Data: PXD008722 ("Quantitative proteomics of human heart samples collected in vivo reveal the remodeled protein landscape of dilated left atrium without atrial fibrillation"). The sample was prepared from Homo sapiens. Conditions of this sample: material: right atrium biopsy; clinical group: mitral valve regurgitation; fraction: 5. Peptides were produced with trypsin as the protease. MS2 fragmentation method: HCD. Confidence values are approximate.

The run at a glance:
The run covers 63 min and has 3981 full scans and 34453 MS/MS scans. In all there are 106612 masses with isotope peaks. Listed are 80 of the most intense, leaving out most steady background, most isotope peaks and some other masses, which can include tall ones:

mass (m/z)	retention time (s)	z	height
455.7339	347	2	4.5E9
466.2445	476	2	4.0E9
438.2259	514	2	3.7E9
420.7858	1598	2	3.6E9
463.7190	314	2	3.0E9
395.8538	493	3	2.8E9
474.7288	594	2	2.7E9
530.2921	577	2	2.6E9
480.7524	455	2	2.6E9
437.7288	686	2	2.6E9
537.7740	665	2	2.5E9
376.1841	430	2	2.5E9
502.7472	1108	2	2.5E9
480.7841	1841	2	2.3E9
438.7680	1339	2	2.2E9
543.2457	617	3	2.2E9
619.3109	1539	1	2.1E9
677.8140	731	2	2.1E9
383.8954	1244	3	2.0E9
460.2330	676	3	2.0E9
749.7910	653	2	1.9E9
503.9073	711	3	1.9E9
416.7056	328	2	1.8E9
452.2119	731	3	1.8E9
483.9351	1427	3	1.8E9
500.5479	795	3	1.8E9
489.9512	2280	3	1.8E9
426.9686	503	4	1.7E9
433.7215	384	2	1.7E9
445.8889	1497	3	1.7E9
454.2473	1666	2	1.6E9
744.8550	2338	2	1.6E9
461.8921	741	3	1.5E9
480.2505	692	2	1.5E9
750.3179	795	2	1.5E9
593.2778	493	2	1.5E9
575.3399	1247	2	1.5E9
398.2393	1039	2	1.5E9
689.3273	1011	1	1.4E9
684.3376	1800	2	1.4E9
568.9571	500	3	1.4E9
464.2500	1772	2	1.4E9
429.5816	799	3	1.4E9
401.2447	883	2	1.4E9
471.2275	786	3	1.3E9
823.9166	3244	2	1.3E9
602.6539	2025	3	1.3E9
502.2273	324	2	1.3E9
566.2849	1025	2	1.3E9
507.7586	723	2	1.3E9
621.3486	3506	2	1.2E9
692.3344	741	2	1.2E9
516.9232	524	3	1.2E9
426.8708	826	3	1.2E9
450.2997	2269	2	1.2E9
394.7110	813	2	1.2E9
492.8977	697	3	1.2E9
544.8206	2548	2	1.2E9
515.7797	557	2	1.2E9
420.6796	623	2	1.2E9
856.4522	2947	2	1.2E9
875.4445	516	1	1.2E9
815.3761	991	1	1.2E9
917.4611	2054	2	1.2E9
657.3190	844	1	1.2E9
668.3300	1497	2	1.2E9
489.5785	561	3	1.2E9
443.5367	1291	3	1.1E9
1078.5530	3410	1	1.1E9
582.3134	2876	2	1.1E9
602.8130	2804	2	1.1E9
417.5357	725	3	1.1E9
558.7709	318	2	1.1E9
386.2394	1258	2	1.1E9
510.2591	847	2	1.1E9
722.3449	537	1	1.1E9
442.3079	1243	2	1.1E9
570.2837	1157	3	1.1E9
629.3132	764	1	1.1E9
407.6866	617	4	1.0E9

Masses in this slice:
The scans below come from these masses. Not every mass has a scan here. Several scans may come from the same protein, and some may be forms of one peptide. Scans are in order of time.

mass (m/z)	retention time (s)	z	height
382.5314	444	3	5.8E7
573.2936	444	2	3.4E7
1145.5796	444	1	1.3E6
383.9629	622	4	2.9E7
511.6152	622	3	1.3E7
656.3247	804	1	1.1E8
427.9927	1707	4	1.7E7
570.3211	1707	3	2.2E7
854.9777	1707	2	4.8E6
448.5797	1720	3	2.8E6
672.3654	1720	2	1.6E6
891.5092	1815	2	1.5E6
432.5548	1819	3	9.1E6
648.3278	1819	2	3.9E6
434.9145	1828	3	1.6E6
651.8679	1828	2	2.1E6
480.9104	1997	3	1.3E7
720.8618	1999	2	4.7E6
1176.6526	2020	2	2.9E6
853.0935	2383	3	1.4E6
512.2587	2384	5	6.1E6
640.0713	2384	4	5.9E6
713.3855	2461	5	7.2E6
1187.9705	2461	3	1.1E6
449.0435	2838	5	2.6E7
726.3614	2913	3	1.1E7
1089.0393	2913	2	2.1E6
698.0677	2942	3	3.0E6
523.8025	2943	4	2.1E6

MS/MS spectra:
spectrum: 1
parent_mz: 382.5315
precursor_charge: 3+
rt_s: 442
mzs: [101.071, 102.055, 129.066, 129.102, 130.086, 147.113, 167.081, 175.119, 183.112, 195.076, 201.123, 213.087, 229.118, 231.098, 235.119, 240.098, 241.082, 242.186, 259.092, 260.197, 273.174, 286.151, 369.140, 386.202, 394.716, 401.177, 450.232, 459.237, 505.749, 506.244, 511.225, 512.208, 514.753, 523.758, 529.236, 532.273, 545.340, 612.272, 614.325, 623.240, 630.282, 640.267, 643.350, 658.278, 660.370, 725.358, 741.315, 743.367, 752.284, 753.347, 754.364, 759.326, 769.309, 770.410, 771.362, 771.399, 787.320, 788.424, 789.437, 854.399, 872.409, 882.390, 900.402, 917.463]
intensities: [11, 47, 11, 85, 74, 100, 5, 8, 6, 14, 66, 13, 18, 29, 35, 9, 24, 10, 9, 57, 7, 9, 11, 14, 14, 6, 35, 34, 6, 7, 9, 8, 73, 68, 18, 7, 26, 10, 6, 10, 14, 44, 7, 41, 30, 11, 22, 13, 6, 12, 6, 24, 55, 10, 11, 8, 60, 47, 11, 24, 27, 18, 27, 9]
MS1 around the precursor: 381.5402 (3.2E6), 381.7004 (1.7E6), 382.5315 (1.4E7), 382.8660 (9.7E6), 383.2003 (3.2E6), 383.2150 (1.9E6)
Ion assignments:
147.113  y1
260.197  y2
545.340  y4
273.174  y4^2
660.370  y5
788.424  y6
394.716  y6^2
917.463  y7
459.237  y7^2
523.758  y8^2
229.118  b2
129.102  y1-H2O
130.086  y1-NH3
242.186  y2-H2O
770.410  y6-H2O
771.399  y6-NH3
386.202  y6-NH3^2
450.232  y7-H2O^2
514.753  y8-H2O^2
201.123  a2
231.098  int(EE-CO)
241.082  int(EE-H2O)
259.092  int(EE)
286.151  int(RE)
401.177  int(DRE)
529.236  int(EQDR)
101.071  imm(Q)
102.055  imm(E)
Proposed peptide: VEEQDREIK, near certain

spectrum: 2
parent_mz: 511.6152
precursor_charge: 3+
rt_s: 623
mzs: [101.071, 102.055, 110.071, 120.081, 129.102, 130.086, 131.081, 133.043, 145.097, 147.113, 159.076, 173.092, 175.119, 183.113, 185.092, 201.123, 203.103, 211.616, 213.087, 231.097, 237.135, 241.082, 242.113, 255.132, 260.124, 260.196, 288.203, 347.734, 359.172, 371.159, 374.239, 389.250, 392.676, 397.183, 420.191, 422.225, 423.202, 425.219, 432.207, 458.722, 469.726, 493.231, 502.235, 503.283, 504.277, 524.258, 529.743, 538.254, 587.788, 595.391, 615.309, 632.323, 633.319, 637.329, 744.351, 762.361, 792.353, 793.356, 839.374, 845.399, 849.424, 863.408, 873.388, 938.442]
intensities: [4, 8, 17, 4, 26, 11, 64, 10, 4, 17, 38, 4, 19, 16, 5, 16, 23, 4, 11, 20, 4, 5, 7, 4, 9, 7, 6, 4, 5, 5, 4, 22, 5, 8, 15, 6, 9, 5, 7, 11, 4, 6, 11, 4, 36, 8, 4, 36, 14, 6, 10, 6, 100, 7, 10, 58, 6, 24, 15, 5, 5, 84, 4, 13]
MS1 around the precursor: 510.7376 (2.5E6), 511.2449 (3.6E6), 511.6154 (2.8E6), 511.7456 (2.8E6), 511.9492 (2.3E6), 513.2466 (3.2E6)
Ion assignments:
147.113  y1
260.196  y2
595.391  y5
347.734  y6^2
422.225  b3
211.616  b3^2
255.132  b4^2
839.374  b7
420.191  b7^2
938.442  b8
469.726  b8^2
538.254  b9^2
587.788  b10^2
637.329  b11^2
129.102  y1-H2O
130.086  y1-NH3
504.277  y9-NH3^2
203.103  b3-NH3^2
529.743  b9-NH3^2
101.071  imm(Q)
110.071  imm(H)
Proposed peptide: RQHSSQDVHVVLK, near certain

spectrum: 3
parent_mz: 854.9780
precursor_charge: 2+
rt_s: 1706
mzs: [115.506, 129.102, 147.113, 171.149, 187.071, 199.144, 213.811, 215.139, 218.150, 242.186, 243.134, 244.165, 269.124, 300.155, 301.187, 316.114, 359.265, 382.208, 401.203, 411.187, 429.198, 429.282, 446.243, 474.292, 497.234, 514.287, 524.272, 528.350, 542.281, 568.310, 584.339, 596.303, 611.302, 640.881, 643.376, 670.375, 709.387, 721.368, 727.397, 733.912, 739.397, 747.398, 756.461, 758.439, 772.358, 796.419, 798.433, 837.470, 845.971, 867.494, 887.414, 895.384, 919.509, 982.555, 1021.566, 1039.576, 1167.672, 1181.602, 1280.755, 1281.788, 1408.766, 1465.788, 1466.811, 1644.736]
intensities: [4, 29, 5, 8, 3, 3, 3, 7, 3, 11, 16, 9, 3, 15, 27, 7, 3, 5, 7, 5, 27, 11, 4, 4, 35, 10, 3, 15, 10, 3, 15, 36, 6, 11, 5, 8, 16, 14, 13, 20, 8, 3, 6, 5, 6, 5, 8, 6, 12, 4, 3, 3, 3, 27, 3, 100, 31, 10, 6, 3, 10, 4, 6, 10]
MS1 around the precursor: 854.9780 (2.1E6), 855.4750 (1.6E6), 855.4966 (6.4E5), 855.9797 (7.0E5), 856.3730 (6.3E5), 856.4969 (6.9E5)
Ion assignments:
147.113  y1
244.165  y2
301.187  y3
429.282  y4
528.350  y5
643.376  y6
756.461  y7
982.555  y9
1039.576  y10
1167.672  y11
584.339  y11^2
1280.755  y12
640.881  y12^2
1466.811  y14
733.912  y14^2
798.433  y15^2
243.134  b2
300.155  b3
429.198  b4
542.281  b5
670.375  b6
727.397  b7
1181.602  b11
1408.766  b13
1465.788  b14
129.102  y1-H2O
867.494  y8-H2O
1021.566  y10-H2O
411.187  b4-H2O
524.272  b5-H2O
709.387  b7-H2O
215.139  a2
401.203  a4
514.287  a5
845.971  prec-H2O^2
187.071  int(EG)
242.186  int(LK)
316.114  int(EGE)
Proposed peptide: LEGELKGPELDVKGPK, near certain

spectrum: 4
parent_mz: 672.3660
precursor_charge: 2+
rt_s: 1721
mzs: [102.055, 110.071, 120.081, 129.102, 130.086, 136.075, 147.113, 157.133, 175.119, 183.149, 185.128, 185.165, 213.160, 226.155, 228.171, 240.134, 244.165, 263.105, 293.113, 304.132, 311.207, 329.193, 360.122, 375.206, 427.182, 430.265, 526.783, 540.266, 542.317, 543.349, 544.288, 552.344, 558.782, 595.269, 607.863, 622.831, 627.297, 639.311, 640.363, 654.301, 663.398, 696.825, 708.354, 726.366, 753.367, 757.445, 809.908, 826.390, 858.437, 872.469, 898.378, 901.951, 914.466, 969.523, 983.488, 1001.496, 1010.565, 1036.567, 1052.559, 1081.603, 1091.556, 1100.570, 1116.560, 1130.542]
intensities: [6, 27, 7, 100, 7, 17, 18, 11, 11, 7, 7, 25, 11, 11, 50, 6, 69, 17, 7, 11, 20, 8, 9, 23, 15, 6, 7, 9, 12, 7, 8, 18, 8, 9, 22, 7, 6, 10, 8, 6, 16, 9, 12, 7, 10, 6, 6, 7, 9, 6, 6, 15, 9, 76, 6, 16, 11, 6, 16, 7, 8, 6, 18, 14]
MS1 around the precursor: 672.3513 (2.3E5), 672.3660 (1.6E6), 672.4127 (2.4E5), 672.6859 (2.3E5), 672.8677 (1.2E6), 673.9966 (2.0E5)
Ion assignments:
147.113  y1
244.165  y2
430.265  y4
543.349  y5
757.445  y7
872.469  y8
969.523  y9
1116.560  y10
558.782  y10^2
622.831  y11^2
228.171  b2
375.206  b3
914.466  b8
1001.496  b9
1100.570  b10
129.102  y1-H2O
130.086  y1-NH3
226.155  y2-H2O
640.363  y6-H2O
1052.559  y10-CH4SO
526.783  y10-CH4SO^2
311.207  b3-CH4SO
983.488  b9-H2O
1036.567  b10-CH4SO
360.122  int(M(ox)PD)
427.182  int(PDVD)
540.266  int(PDVDI)
627.297  int(PDVDIS)
Proposed peptide: VKM(ox)PDVDISVPK, near certain

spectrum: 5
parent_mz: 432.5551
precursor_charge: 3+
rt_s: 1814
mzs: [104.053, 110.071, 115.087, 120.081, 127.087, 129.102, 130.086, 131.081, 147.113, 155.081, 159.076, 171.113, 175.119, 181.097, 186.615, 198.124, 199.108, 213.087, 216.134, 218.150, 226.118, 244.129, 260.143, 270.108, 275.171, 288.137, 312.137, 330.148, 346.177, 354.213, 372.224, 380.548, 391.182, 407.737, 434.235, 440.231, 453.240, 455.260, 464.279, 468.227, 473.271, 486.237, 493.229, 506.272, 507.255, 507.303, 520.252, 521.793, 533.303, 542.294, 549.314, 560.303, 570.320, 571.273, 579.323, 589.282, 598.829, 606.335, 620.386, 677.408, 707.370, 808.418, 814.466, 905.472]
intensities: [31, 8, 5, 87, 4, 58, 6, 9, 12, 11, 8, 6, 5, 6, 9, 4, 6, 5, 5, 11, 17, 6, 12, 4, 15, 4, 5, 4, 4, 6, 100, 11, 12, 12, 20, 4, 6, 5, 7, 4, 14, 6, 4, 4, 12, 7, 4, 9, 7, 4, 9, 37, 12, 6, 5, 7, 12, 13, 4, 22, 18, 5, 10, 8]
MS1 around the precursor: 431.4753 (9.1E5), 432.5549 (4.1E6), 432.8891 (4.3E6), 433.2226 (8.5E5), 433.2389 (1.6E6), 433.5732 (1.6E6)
Ion assignments:
147.113  y1
218.150  y2
275.171  y3
372.224  y4
186.615  y4^2
473.271  y5
560.303  y6
707.370  y7
808.418  y8
905.472  y9
453.240  y9^2
346.177  y10^3
260.143  b2
391.182  b3
589.282  b5
129.102  y1-H2O
130.086  y1-NH3
354.213  y4-H2O
455.260  y5-H2O
542.294  y6-H2O
571.273  b5-H2O
127.087  int(PG-CO)
155.081  int(PG)
171.113  int(PT-CO)
181.097  int(PT-H2O)
199.108  int(PT)
226.118  int(PGA)
312.137  int(MPT-H2O)
330.148  int(MPT)
104.053  imm(M)
120.081  imm(F)
Proposed peptide: MKMPTFSTPGAK, near certain

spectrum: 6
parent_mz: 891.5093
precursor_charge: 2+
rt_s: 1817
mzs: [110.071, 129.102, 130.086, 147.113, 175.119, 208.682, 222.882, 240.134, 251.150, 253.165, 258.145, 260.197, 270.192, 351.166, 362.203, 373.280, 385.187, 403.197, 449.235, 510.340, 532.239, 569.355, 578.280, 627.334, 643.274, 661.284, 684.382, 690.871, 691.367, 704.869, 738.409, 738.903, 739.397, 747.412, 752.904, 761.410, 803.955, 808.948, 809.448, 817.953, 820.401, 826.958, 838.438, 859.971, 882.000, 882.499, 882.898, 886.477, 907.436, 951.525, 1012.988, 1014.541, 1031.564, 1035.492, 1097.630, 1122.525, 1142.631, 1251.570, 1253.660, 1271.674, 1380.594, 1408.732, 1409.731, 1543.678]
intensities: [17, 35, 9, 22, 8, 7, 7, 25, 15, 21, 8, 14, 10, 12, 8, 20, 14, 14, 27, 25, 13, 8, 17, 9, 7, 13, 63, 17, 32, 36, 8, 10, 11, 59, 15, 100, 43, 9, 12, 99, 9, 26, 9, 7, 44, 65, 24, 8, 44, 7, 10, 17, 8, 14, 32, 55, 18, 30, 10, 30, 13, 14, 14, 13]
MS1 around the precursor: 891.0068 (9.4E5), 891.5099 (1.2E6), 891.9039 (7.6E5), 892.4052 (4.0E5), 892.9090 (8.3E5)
Ion assignments:
147.113  y1
260.197  y2
373.280  y3
510.340  y4
1097.630  y9
270.192  b2
569.355  b4
684.382  b5
886.477  b7
1014.541  b8
1142.631  b9
1271.674  b10
1408.732  b11
704.869  b11^2
761.410  b12^2
817.953  b13^2
129.102  y1-H2O
130.086  y1-NH3
690.871  y11-H2O^2
747.412  y12-H2O^2
253.165  b2-NH3
1253.660  b10-H2O
627.334  b10-H2O^2
752.904  b12-NH3^2
808.948  b13-H2O^2
809.448  b13-NH3^2
882.000  prec-H2O^2
882.499  prec-NH3^2
240.134  int(KE-H2O)
251.150  int(HL)
258.145  int(KE)
110.071  imm(H)
691.367  y11-H2O^2 iso1
1409.731  b11 iso1
Proposed peptide: LRIWDTTQKEHLLK with an M+1 precursor, near certain

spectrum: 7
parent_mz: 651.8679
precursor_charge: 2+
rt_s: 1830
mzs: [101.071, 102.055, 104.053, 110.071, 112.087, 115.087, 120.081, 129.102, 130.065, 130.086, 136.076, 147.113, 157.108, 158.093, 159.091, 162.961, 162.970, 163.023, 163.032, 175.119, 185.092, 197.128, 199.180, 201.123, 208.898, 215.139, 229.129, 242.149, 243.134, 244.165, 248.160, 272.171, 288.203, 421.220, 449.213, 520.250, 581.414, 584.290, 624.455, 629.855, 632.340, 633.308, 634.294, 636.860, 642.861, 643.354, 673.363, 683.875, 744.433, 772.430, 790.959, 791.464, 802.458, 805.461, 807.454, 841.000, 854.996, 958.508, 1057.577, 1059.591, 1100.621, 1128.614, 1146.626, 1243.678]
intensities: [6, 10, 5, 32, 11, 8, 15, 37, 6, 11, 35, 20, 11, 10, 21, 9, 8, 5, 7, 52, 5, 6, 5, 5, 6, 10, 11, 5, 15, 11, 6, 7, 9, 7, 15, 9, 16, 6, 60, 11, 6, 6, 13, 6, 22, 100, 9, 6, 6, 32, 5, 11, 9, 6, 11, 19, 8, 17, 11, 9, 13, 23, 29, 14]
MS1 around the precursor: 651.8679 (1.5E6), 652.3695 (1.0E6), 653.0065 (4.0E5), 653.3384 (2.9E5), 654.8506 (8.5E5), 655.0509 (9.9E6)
Ion assignments:
175.119  y1
802.458  y7
1059.591  y10
1146.626  y11
673.363  b7
772.430  b8
958.508  b9
1057.577  b10
1128.614  b11
157.108  y1-H2O
158.093  y1-NH3
229.129  y2-NH3
744.433  a8
1100.621  a11
642.861  prec-H2O^2
643.354  prec-NH3^2
112.087  imm(R-NH3)
159.091  imm(W)
Proposed peptide: RSSGLTAVWVAR, near certain

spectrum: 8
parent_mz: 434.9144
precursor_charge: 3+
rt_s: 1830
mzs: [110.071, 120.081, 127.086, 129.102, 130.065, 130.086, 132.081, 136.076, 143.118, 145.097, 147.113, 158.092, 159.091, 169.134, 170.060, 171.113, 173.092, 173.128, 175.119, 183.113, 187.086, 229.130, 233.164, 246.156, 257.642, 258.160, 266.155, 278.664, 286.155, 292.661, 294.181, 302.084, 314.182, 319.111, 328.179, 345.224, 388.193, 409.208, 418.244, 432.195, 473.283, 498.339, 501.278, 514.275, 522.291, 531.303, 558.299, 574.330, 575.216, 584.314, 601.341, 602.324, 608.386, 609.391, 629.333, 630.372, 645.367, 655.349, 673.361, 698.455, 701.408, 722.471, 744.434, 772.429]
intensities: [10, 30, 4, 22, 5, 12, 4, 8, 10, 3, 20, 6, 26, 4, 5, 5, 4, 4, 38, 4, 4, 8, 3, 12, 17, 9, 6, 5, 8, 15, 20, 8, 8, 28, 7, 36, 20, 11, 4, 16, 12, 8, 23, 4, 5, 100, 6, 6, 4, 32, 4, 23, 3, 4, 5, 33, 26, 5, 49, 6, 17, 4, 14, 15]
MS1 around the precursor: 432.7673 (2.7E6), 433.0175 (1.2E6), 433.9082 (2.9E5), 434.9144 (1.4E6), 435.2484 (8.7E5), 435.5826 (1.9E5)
The same neutral mass as scan 7, in a different charge state and at about the same time. Recurring here: that scan's b7, b8 and y1.
Ion assignments:
175.119  y1
246.156  y2
345.224  y3
531.303  y4
266.155  y4^2
630.372  y5
701.408  y6
388.193  b4
501.278  b5
602.324  b6
673.361  b7
772.429  b8
158.092  y1-NH3
229.130  y2-NH3
514.275  y4-NH3
257.642  y4-NH3^2
584.314  b6-H2O
292.661  b6-H2O^2
655.349  b7-H2O
328.179  b7-H2O^2
473.283  a5
574.330  a6
645.367  a7
744.434  a8
143.118  int(GL-CO)
145.097  int(TA-CO)
171.113  int(GL)
173.092  int(TA)
258.160  int(VW-CO)
286.155  int(VW)
159.091  imm(W)
Proposed peptide: RSSGLTAVWVAR, near certain

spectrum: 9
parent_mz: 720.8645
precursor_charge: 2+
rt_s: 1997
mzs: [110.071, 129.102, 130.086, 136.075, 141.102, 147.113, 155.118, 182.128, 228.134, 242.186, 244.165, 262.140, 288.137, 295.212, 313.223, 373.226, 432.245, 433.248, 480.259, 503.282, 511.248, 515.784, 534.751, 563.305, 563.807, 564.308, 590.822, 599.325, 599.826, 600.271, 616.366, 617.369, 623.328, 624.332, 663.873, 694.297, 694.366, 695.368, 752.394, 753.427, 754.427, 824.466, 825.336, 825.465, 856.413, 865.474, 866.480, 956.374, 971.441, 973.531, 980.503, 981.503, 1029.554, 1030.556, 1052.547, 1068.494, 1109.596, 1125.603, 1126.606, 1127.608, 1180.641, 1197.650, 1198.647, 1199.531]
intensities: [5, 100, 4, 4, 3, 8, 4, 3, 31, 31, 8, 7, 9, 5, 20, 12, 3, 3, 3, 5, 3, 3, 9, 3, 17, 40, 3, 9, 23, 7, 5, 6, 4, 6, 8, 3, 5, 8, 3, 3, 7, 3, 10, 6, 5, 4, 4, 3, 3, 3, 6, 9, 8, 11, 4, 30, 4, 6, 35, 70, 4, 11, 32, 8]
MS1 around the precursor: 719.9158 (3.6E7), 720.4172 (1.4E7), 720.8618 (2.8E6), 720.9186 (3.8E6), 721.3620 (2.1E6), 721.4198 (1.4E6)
Ion assignments:
147.113  y1
244.165  y2
856.413  y7
971.441  y8
1068.494  y9
534.751  y9^2
1199.531  y10
600.271  y10^2
242.186  b2
373.226  b3
129.102  y1-H2O
130.086  y1-NH3
110.071  imm(H)
Proposed peptide: LKMPDMHVNMPK, near certain
Likely also present: IKAPGFAHLAGLDK, 2+, precursor 719.41. Ions: y2 262.140, b3 313.223, y4 432.245, y5 503.282, y6 616.366, y7 753.427, y8 824.466, y11 1125.603

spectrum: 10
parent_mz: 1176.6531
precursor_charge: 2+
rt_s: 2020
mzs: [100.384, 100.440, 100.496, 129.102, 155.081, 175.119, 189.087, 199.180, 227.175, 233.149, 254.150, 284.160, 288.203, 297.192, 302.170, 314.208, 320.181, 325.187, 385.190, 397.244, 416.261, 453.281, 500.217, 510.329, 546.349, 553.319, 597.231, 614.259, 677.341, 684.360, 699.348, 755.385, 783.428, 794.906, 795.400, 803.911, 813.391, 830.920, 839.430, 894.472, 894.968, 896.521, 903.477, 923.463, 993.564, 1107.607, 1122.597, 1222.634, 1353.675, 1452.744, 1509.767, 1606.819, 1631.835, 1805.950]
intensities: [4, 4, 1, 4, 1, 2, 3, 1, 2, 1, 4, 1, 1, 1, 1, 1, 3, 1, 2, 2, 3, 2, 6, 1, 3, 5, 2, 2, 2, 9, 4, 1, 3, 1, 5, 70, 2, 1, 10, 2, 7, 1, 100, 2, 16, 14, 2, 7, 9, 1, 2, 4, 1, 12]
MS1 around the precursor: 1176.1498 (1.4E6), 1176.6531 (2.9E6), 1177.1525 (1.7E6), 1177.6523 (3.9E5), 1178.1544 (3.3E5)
Ion assignments: no assignments
Proposed peptide: no confident match

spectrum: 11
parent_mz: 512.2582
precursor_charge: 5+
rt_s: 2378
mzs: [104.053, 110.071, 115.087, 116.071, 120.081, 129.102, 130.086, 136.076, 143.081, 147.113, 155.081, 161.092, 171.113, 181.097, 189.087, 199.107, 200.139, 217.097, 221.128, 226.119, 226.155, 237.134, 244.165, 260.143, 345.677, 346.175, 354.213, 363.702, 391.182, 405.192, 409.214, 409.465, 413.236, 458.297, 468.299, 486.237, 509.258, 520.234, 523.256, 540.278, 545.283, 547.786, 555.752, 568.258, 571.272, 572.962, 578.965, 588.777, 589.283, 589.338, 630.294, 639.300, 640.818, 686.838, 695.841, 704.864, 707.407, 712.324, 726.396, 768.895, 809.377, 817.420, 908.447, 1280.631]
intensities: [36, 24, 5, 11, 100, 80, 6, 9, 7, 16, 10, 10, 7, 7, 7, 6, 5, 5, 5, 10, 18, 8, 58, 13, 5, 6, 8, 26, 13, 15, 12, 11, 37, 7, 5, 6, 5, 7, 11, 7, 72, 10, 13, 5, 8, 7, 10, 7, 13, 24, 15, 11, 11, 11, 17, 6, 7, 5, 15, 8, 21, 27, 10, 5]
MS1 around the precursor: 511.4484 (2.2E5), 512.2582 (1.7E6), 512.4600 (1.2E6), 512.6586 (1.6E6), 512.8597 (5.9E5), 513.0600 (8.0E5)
Against scan 5, the neutral mass is about 1261.61 Da heavier. Recurring here: scan 5's b2, b3, b5 and y1. Shifted by that mass, divided by the ion's charge: that scan's y4^2 to 817.420 (y16^2 here).
Ion assignments:
147.113  y1
244.165  y2
458.297  y4
589.338  y5
726.396  y6
363.702  y6^2
413.236  y7^2
547.786  y10^2
1280.631  y12
640.818  y12^2
704.864  y13^2
768.895  y15^2
817.420  y16^2
545.283  y16^3
578.965  y17^3
260.143  b2
391.182  b3
589.283  b5
129.102  y1-H2O
130.086  y1-NH3
226.155  y2-H2O
571.272  b5-H2O
155.081  int(PG)
161.092  int(ST-CO)
171.113  int(PT-CO)
181.097  int(PT-H2O)
189.087  int(ST)
199.107  int(PT)
200.139  int(AK)
226.119  int(PGA)
237.134  int(VH)
346.175  int(PTF)
354.213  int(PGAK)
540.278  int(PGAKGE)
104.053  imm(M)
110.071  imm(H)
120.081  imm(F)
Proposed peptide: MKMPTFSTPGAKGEGPDVHMTLPK, near certain

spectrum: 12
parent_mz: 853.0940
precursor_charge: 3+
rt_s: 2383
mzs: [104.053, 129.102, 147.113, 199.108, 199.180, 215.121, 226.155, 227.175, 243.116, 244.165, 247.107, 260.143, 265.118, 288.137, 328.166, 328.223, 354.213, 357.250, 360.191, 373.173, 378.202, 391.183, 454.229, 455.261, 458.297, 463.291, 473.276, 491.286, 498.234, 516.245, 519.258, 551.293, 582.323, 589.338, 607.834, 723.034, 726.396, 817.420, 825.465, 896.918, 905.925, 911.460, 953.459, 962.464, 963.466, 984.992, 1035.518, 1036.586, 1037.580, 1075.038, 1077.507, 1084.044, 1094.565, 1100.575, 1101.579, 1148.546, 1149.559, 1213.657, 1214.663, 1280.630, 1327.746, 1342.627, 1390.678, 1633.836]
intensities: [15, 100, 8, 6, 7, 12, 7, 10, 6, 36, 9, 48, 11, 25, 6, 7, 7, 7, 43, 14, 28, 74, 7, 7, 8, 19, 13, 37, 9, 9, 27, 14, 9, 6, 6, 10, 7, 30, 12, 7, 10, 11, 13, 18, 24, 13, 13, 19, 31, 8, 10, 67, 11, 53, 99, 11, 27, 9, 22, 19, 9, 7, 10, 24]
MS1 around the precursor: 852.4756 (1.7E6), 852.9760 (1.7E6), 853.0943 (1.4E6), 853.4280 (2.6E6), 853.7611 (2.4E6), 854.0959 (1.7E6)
Same neutral mass as scan 11, in a different charge state and at about the same time. The peaks in common include scan 11's b3, y1, y2, y4, y5, y6, y12 and y16^2.
Ion assignments:
147.113  y1
244.165  y2
357.250  y3
458.297  y4
589.338  y5
726.396  y6
825.465  y7
1094.565  y10
1280.630  y12
1633.836  y16
817.420  y16^2
911.460  y18^2
984.992  y19^2
1035.518  y20^2
1084.044  y21^2
723.034  y21^3
260.143  b2
391.183  b3
129.102  y1-H2O
226.155  y2-H2O
1075.038  y21-H2O^2
243.116  b2-NH3
373.173  b3-H2O
1148.546  b22-H2O^2
354.213  int(PGAK)
104.053  imm(M)
Proposed peptide: MKMPTFSTPGAKGEGPDVHMTLPK, near certain

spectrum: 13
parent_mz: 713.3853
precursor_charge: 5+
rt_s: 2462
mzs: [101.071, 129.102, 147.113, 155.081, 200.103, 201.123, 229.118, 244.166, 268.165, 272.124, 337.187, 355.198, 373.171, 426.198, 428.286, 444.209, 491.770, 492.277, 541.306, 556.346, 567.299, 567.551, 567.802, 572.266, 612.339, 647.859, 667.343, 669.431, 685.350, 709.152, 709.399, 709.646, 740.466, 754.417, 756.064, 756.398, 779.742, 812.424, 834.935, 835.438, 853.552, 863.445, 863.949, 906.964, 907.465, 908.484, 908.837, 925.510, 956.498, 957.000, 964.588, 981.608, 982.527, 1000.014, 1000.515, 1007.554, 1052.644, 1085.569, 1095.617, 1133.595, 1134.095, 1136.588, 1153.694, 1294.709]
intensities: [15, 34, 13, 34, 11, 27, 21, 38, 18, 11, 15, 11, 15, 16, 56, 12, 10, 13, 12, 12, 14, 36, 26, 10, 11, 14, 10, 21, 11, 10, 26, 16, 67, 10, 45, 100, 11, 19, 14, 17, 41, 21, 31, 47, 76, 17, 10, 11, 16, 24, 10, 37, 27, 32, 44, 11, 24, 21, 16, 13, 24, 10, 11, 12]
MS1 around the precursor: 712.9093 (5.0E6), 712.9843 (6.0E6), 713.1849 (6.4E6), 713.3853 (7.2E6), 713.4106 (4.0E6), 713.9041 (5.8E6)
Ion assignments:
147.113  y1
244.166  y2
492.277  y4
1007.554  y10
1136.588  y11
834.935  y16^2
863.445  y17^2
906.964  y18^2
956.498  y19^2
1000.014  y20^2
1133.595  y23^2
756.064  y23^3
779.742  y24^3
229.118  b2
812.424  b9
925.510  b10
982.527  b11
491.770  b11^2
1095.617  b12
612.339  b13^2
1294.709  b14
647.859  b14^2
129.102  y1-H2O
685.350  y13-NH3^2
667.343  b8-NH3
908.484  b10-NH3
201.123  a2
268.165  int(PGL)
355.198  int(PGLS)
101.071  imm(Q)
756.398  y23^3 iso1
835.438  y16^2 iso1
863.949  y17^2 iso1
907.465  y18^2 iso1
957.000  y19^2 iso1
1000.515  y20^2 iso1
1134.095  y23^2 iso1
Proposed peptide: VEGGVKGGQIGLQAPGLSVSGPQGHLESGSGKVTFPK with an M+3 precursor, very likely

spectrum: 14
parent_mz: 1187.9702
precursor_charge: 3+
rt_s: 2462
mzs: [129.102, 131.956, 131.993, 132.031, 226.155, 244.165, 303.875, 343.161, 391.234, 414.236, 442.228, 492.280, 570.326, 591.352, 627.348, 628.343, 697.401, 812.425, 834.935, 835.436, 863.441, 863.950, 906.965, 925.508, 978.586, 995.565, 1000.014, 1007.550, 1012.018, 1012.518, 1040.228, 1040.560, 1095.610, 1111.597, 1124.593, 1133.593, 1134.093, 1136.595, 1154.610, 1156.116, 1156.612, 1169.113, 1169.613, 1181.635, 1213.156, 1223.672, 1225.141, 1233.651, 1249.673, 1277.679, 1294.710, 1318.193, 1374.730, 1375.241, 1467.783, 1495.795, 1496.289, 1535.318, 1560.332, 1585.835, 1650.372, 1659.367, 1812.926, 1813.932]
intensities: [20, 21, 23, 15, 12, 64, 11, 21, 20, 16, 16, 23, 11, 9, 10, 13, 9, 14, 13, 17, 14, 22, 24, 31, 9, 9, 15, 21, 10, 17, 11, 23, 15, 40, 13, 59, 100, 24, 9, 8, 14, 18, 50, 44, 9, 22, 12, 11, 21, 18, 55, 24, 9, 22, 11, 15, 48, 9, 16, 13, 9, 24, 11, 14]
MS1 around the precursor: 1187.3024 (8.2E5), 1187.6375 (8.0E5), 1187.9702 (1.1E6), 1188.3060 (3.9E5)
Ion assignments:
244.165  y2
391.234  y3
492.280  y4
591.352  y5
1007.550  y10
1136.595  y11
1249.673  y12
834.935  y16^2
863.441  y17^2
1812.926  y18
906.965  y18^2
1000.014  y20^2
1133.593  y23^2
1169.113  y24^2
1318.193  y27^2
1374.730  y28^2
1495.795  y31^2
343.161  b4
442.228  b5
570.326  b6
627.348  b7
812.425  b9
925.508  b10
1095.610  b12
1223.672  b13
1294.710  b14
1156.116  b25^2
129.102  y1-H2O
226.155  y2-H2O
1124.593  y23-H2O^2
1277.679  b14-NH3
414.236  a5
1181.635  prec-NH3^3
835.436  y16^2 iso1
863.950  y17^2 iso1
1134.093  y23^2 iso1
1156.612  b25^2 iso1
1169.613  y24^2 iso1
1375.241  y28^2 iso1
1496.289  y31^2 iso1
1813.932  y18 iso1
Proposed peptide: VEGGVKGGQIGLQAPGLSVSGPQGHLESGSGKVTFPK with an M+2 precursor, near certain

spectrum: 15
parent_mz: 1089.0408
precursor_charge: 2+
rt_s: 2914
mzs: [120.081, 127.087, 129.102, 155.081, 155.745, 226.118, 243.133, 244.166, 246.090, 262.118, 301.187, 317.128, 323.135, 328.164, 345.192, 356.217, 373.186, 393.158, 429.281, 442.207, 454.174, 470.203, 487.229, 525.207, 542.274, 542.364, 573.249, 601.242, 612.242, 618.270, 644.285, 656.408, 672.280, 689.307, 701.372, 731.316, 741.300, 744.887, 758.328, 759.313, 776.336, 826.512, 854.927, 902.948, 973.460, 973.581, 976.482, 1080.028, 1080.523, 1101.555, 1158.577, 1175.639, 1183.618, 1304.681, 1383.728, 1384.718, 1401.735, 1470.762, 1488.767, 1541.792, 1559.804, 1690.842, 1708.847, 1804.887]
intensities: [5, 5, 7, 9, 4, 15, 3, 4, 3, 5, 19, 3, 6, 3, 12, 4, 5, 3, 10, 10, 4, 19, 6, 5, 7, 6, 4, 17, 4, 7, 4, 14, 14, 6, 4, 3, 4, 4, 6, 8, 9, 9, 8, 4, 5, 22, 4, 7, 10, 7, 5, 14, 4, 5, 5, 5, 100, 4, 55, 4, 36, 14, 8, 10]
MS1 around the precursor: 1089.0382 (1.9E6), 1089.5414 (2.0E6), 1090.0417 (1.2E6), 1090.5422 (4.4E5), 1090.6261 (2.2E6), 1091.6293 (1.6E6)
Ion assignments:
244.166  y2
301.187  y3
429.281  y4
542.364  y5
656.408  y6
826.512  y8
973.581  y9
1175.639  y11
1304.681  y12
1401.735  y13
701.372  y13^2
1488.767  y14
744.887  y14^2
1559.804  y15
1690.842  y16
1804.887  y17
902.948  y17^2
976.482  y18^2
155.081  b2
226.118  b3
373.186  b4
487.229  b5
618.270  b6
689.307  b7
776.336  b8
129.102  y1-H2O
1383.728  y13-H2O
1384.718  y13-NH3
1470.762  y14-H2O
1541.792  y15-H2O
470.203  b5-NH3
601.242  b6-NH3
672.280  b7-NH3
758.328  b8-H2O
759.313  b8-NH3
127.087  a2
345.192  a4
1080.028  prec-H2O^2
1080.523  prec-NH3^2
246.090  int(NM)
262.118  int(FN)
317.128  int(NMA)
393.158  int(FNM)
120.081  imm(F)
Proposed peptide: GPAFNMASPESDFGINLKGPK, near certain

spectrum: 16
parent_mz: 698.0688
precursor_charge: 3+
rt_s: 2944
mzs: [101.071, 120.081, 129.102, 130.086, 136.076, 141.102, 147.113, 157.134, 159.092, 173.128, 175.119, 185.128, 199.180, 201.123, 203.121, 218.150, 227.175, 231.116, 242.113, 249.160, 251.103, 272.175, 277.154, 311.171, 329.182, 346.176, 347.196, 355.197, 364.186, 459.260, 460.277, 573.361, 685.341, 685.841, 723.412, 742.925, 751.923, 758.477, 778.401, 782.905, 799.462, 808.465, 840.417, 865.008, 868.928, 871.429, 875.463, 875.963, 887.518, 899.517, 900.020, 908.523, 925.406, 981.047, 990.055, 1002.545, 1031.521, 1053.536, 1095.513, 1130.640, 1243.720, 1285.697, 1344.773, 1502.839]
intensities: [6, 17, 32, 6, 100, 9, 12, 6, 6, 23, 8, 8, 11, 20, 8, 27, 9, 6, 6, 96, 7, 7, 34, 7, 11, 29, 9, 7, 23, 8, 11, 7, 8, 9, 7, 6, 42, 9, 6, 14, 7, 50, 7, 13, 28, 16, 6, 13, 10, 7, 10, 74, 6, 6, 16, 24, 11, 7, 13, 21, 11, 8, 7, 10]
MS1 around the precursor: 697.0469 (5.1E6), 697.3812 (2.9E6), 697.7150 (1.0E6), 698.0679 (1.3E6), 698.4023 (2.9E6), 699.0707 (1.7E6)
Ion assignments:
147.113  y1
218.150  y2
347.196  y3
460.277  y4
573.361  y5
758.477  y7
887.518  y8
1002.545  y9
1130.640  y10
1243.720  y11
1344.773  y12
723.412  y13^2
1502.839  y14
751.923  y14^2
808.465  y15^2
865.008  y16^2
908.523  y17^2
990.055  y18^2
277.154  b2
364.186  b3
129.102  y1-H2O
130.086  y1-NH3
201.123  y2-NH3
329.182  y3-H2O
742.925  y14-H2O^2
799.462  y15-H2O^2
899.517  y17-H2O^2
981.047  y18-H2O^2
346.176  b3-H2O
459.260  b4-H2O
249.160  a2
199.180  int(IL-CO)
227.175  int(IL)
251.103  int(YS)
136.076  imm(Y)
900.020  y17-H2O^2 iso1
Proposed peptide: LYSILGTTLKDEGKLLEAK, near certain

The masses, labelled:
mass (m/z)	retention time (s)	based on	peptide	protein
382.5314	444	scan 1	VEEQDREIK	COL14A1
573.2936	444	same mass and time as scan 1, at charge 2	VEEQDREIK	COL14A1
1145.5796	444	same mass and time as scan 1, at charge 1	VEEQDREIK	COL14A1
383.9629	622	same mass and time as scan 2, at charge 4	RQHSSQDVHVVLK	NSFL1C
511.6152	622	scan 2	RQHSSQDVHVVLK	NSFL1C
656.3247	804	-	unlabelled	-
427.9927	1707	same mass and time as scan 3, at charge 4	LEGELKGPELDVKGPK	AHNAK
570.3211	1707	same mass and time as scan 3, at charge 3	LEGELKGPELDVKGPK	AHNAK
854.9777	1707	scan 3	LEGELKGPELDVKGPK	AHNAK
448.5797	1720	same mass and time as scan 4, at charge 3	VKM(ox)PDVDISVPK	AHNAK
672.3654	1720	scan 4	VKM(ox)PDVDISVPK	AHNAK
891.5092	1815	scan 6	LRIWDTTQKEHLLK with an M+1 precursor	WDR1
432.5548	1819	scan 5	MKMPTFSTPGAK	AHNAK
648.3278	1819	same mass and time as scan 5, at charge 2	MKMPTFSTPGAK	AHNAK
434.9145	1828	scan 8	RSSGLTAVWVAR	COPA
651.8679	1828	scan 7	RSSGLTAVWVAR	COPA
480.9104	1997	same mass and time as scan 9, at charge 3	LKMPDMHVNMPK	AHNAK
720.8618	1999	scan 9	LKMPDMHVNMPK	AHNAK
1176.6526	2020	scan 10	unlabelled	-
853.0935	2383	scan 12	MKMPTFSTPGAKGEGPDVHMTLPK	AHNAK
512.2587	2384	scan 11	MKMPTFSTPGAKGEGPDVHMTLPK	AHNAK
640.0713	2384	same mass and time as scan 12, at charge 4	MKMPTFSTPGAKGEGPDVHMTLPK	AHNAK
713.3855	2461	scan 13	VEGGVKGGQIGLQAPGLSVSGPQGHLESGSGKVTFPK with an M+3 precursor	AHNAK
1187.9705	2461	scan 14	VEGGVKGGQIGLQAPGLSVSGPQGHLESGSGKVTFPK with an M+2 precursor	AHNAK
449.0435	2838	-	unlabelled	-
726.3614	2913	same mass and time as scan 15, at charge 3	GPAFNMASPESDFGINLKGPK	AHNAK
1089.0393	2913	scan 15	GPAFNMASPESDFGINLKGPK	AHNAK
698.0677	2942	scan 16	LYSILGTTLKDEGKLLEAK	WDR1
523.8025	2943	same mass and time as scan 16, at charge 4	LYSILGTTLKDEGKLLEAK	WDR1

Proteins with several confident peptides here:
- Scans 3, 4, 5, 9, 11, 12, 13, 14 and 15: 7 peptides of Neuroblast differentiation-associated protein AHNAK (AHNAK, Q09666). These scans cover residues 631-654, 2337-2352, 3281-3292, 5143-5154, 5545-5565 and 5624-5660 of its 5890 residues.
- Scans 6 and 16: 2 peptides of WD repeat-containing protein 1 (WDR1, O75083). These scans cover residues 82-95 and 471-489 of its 606 residues.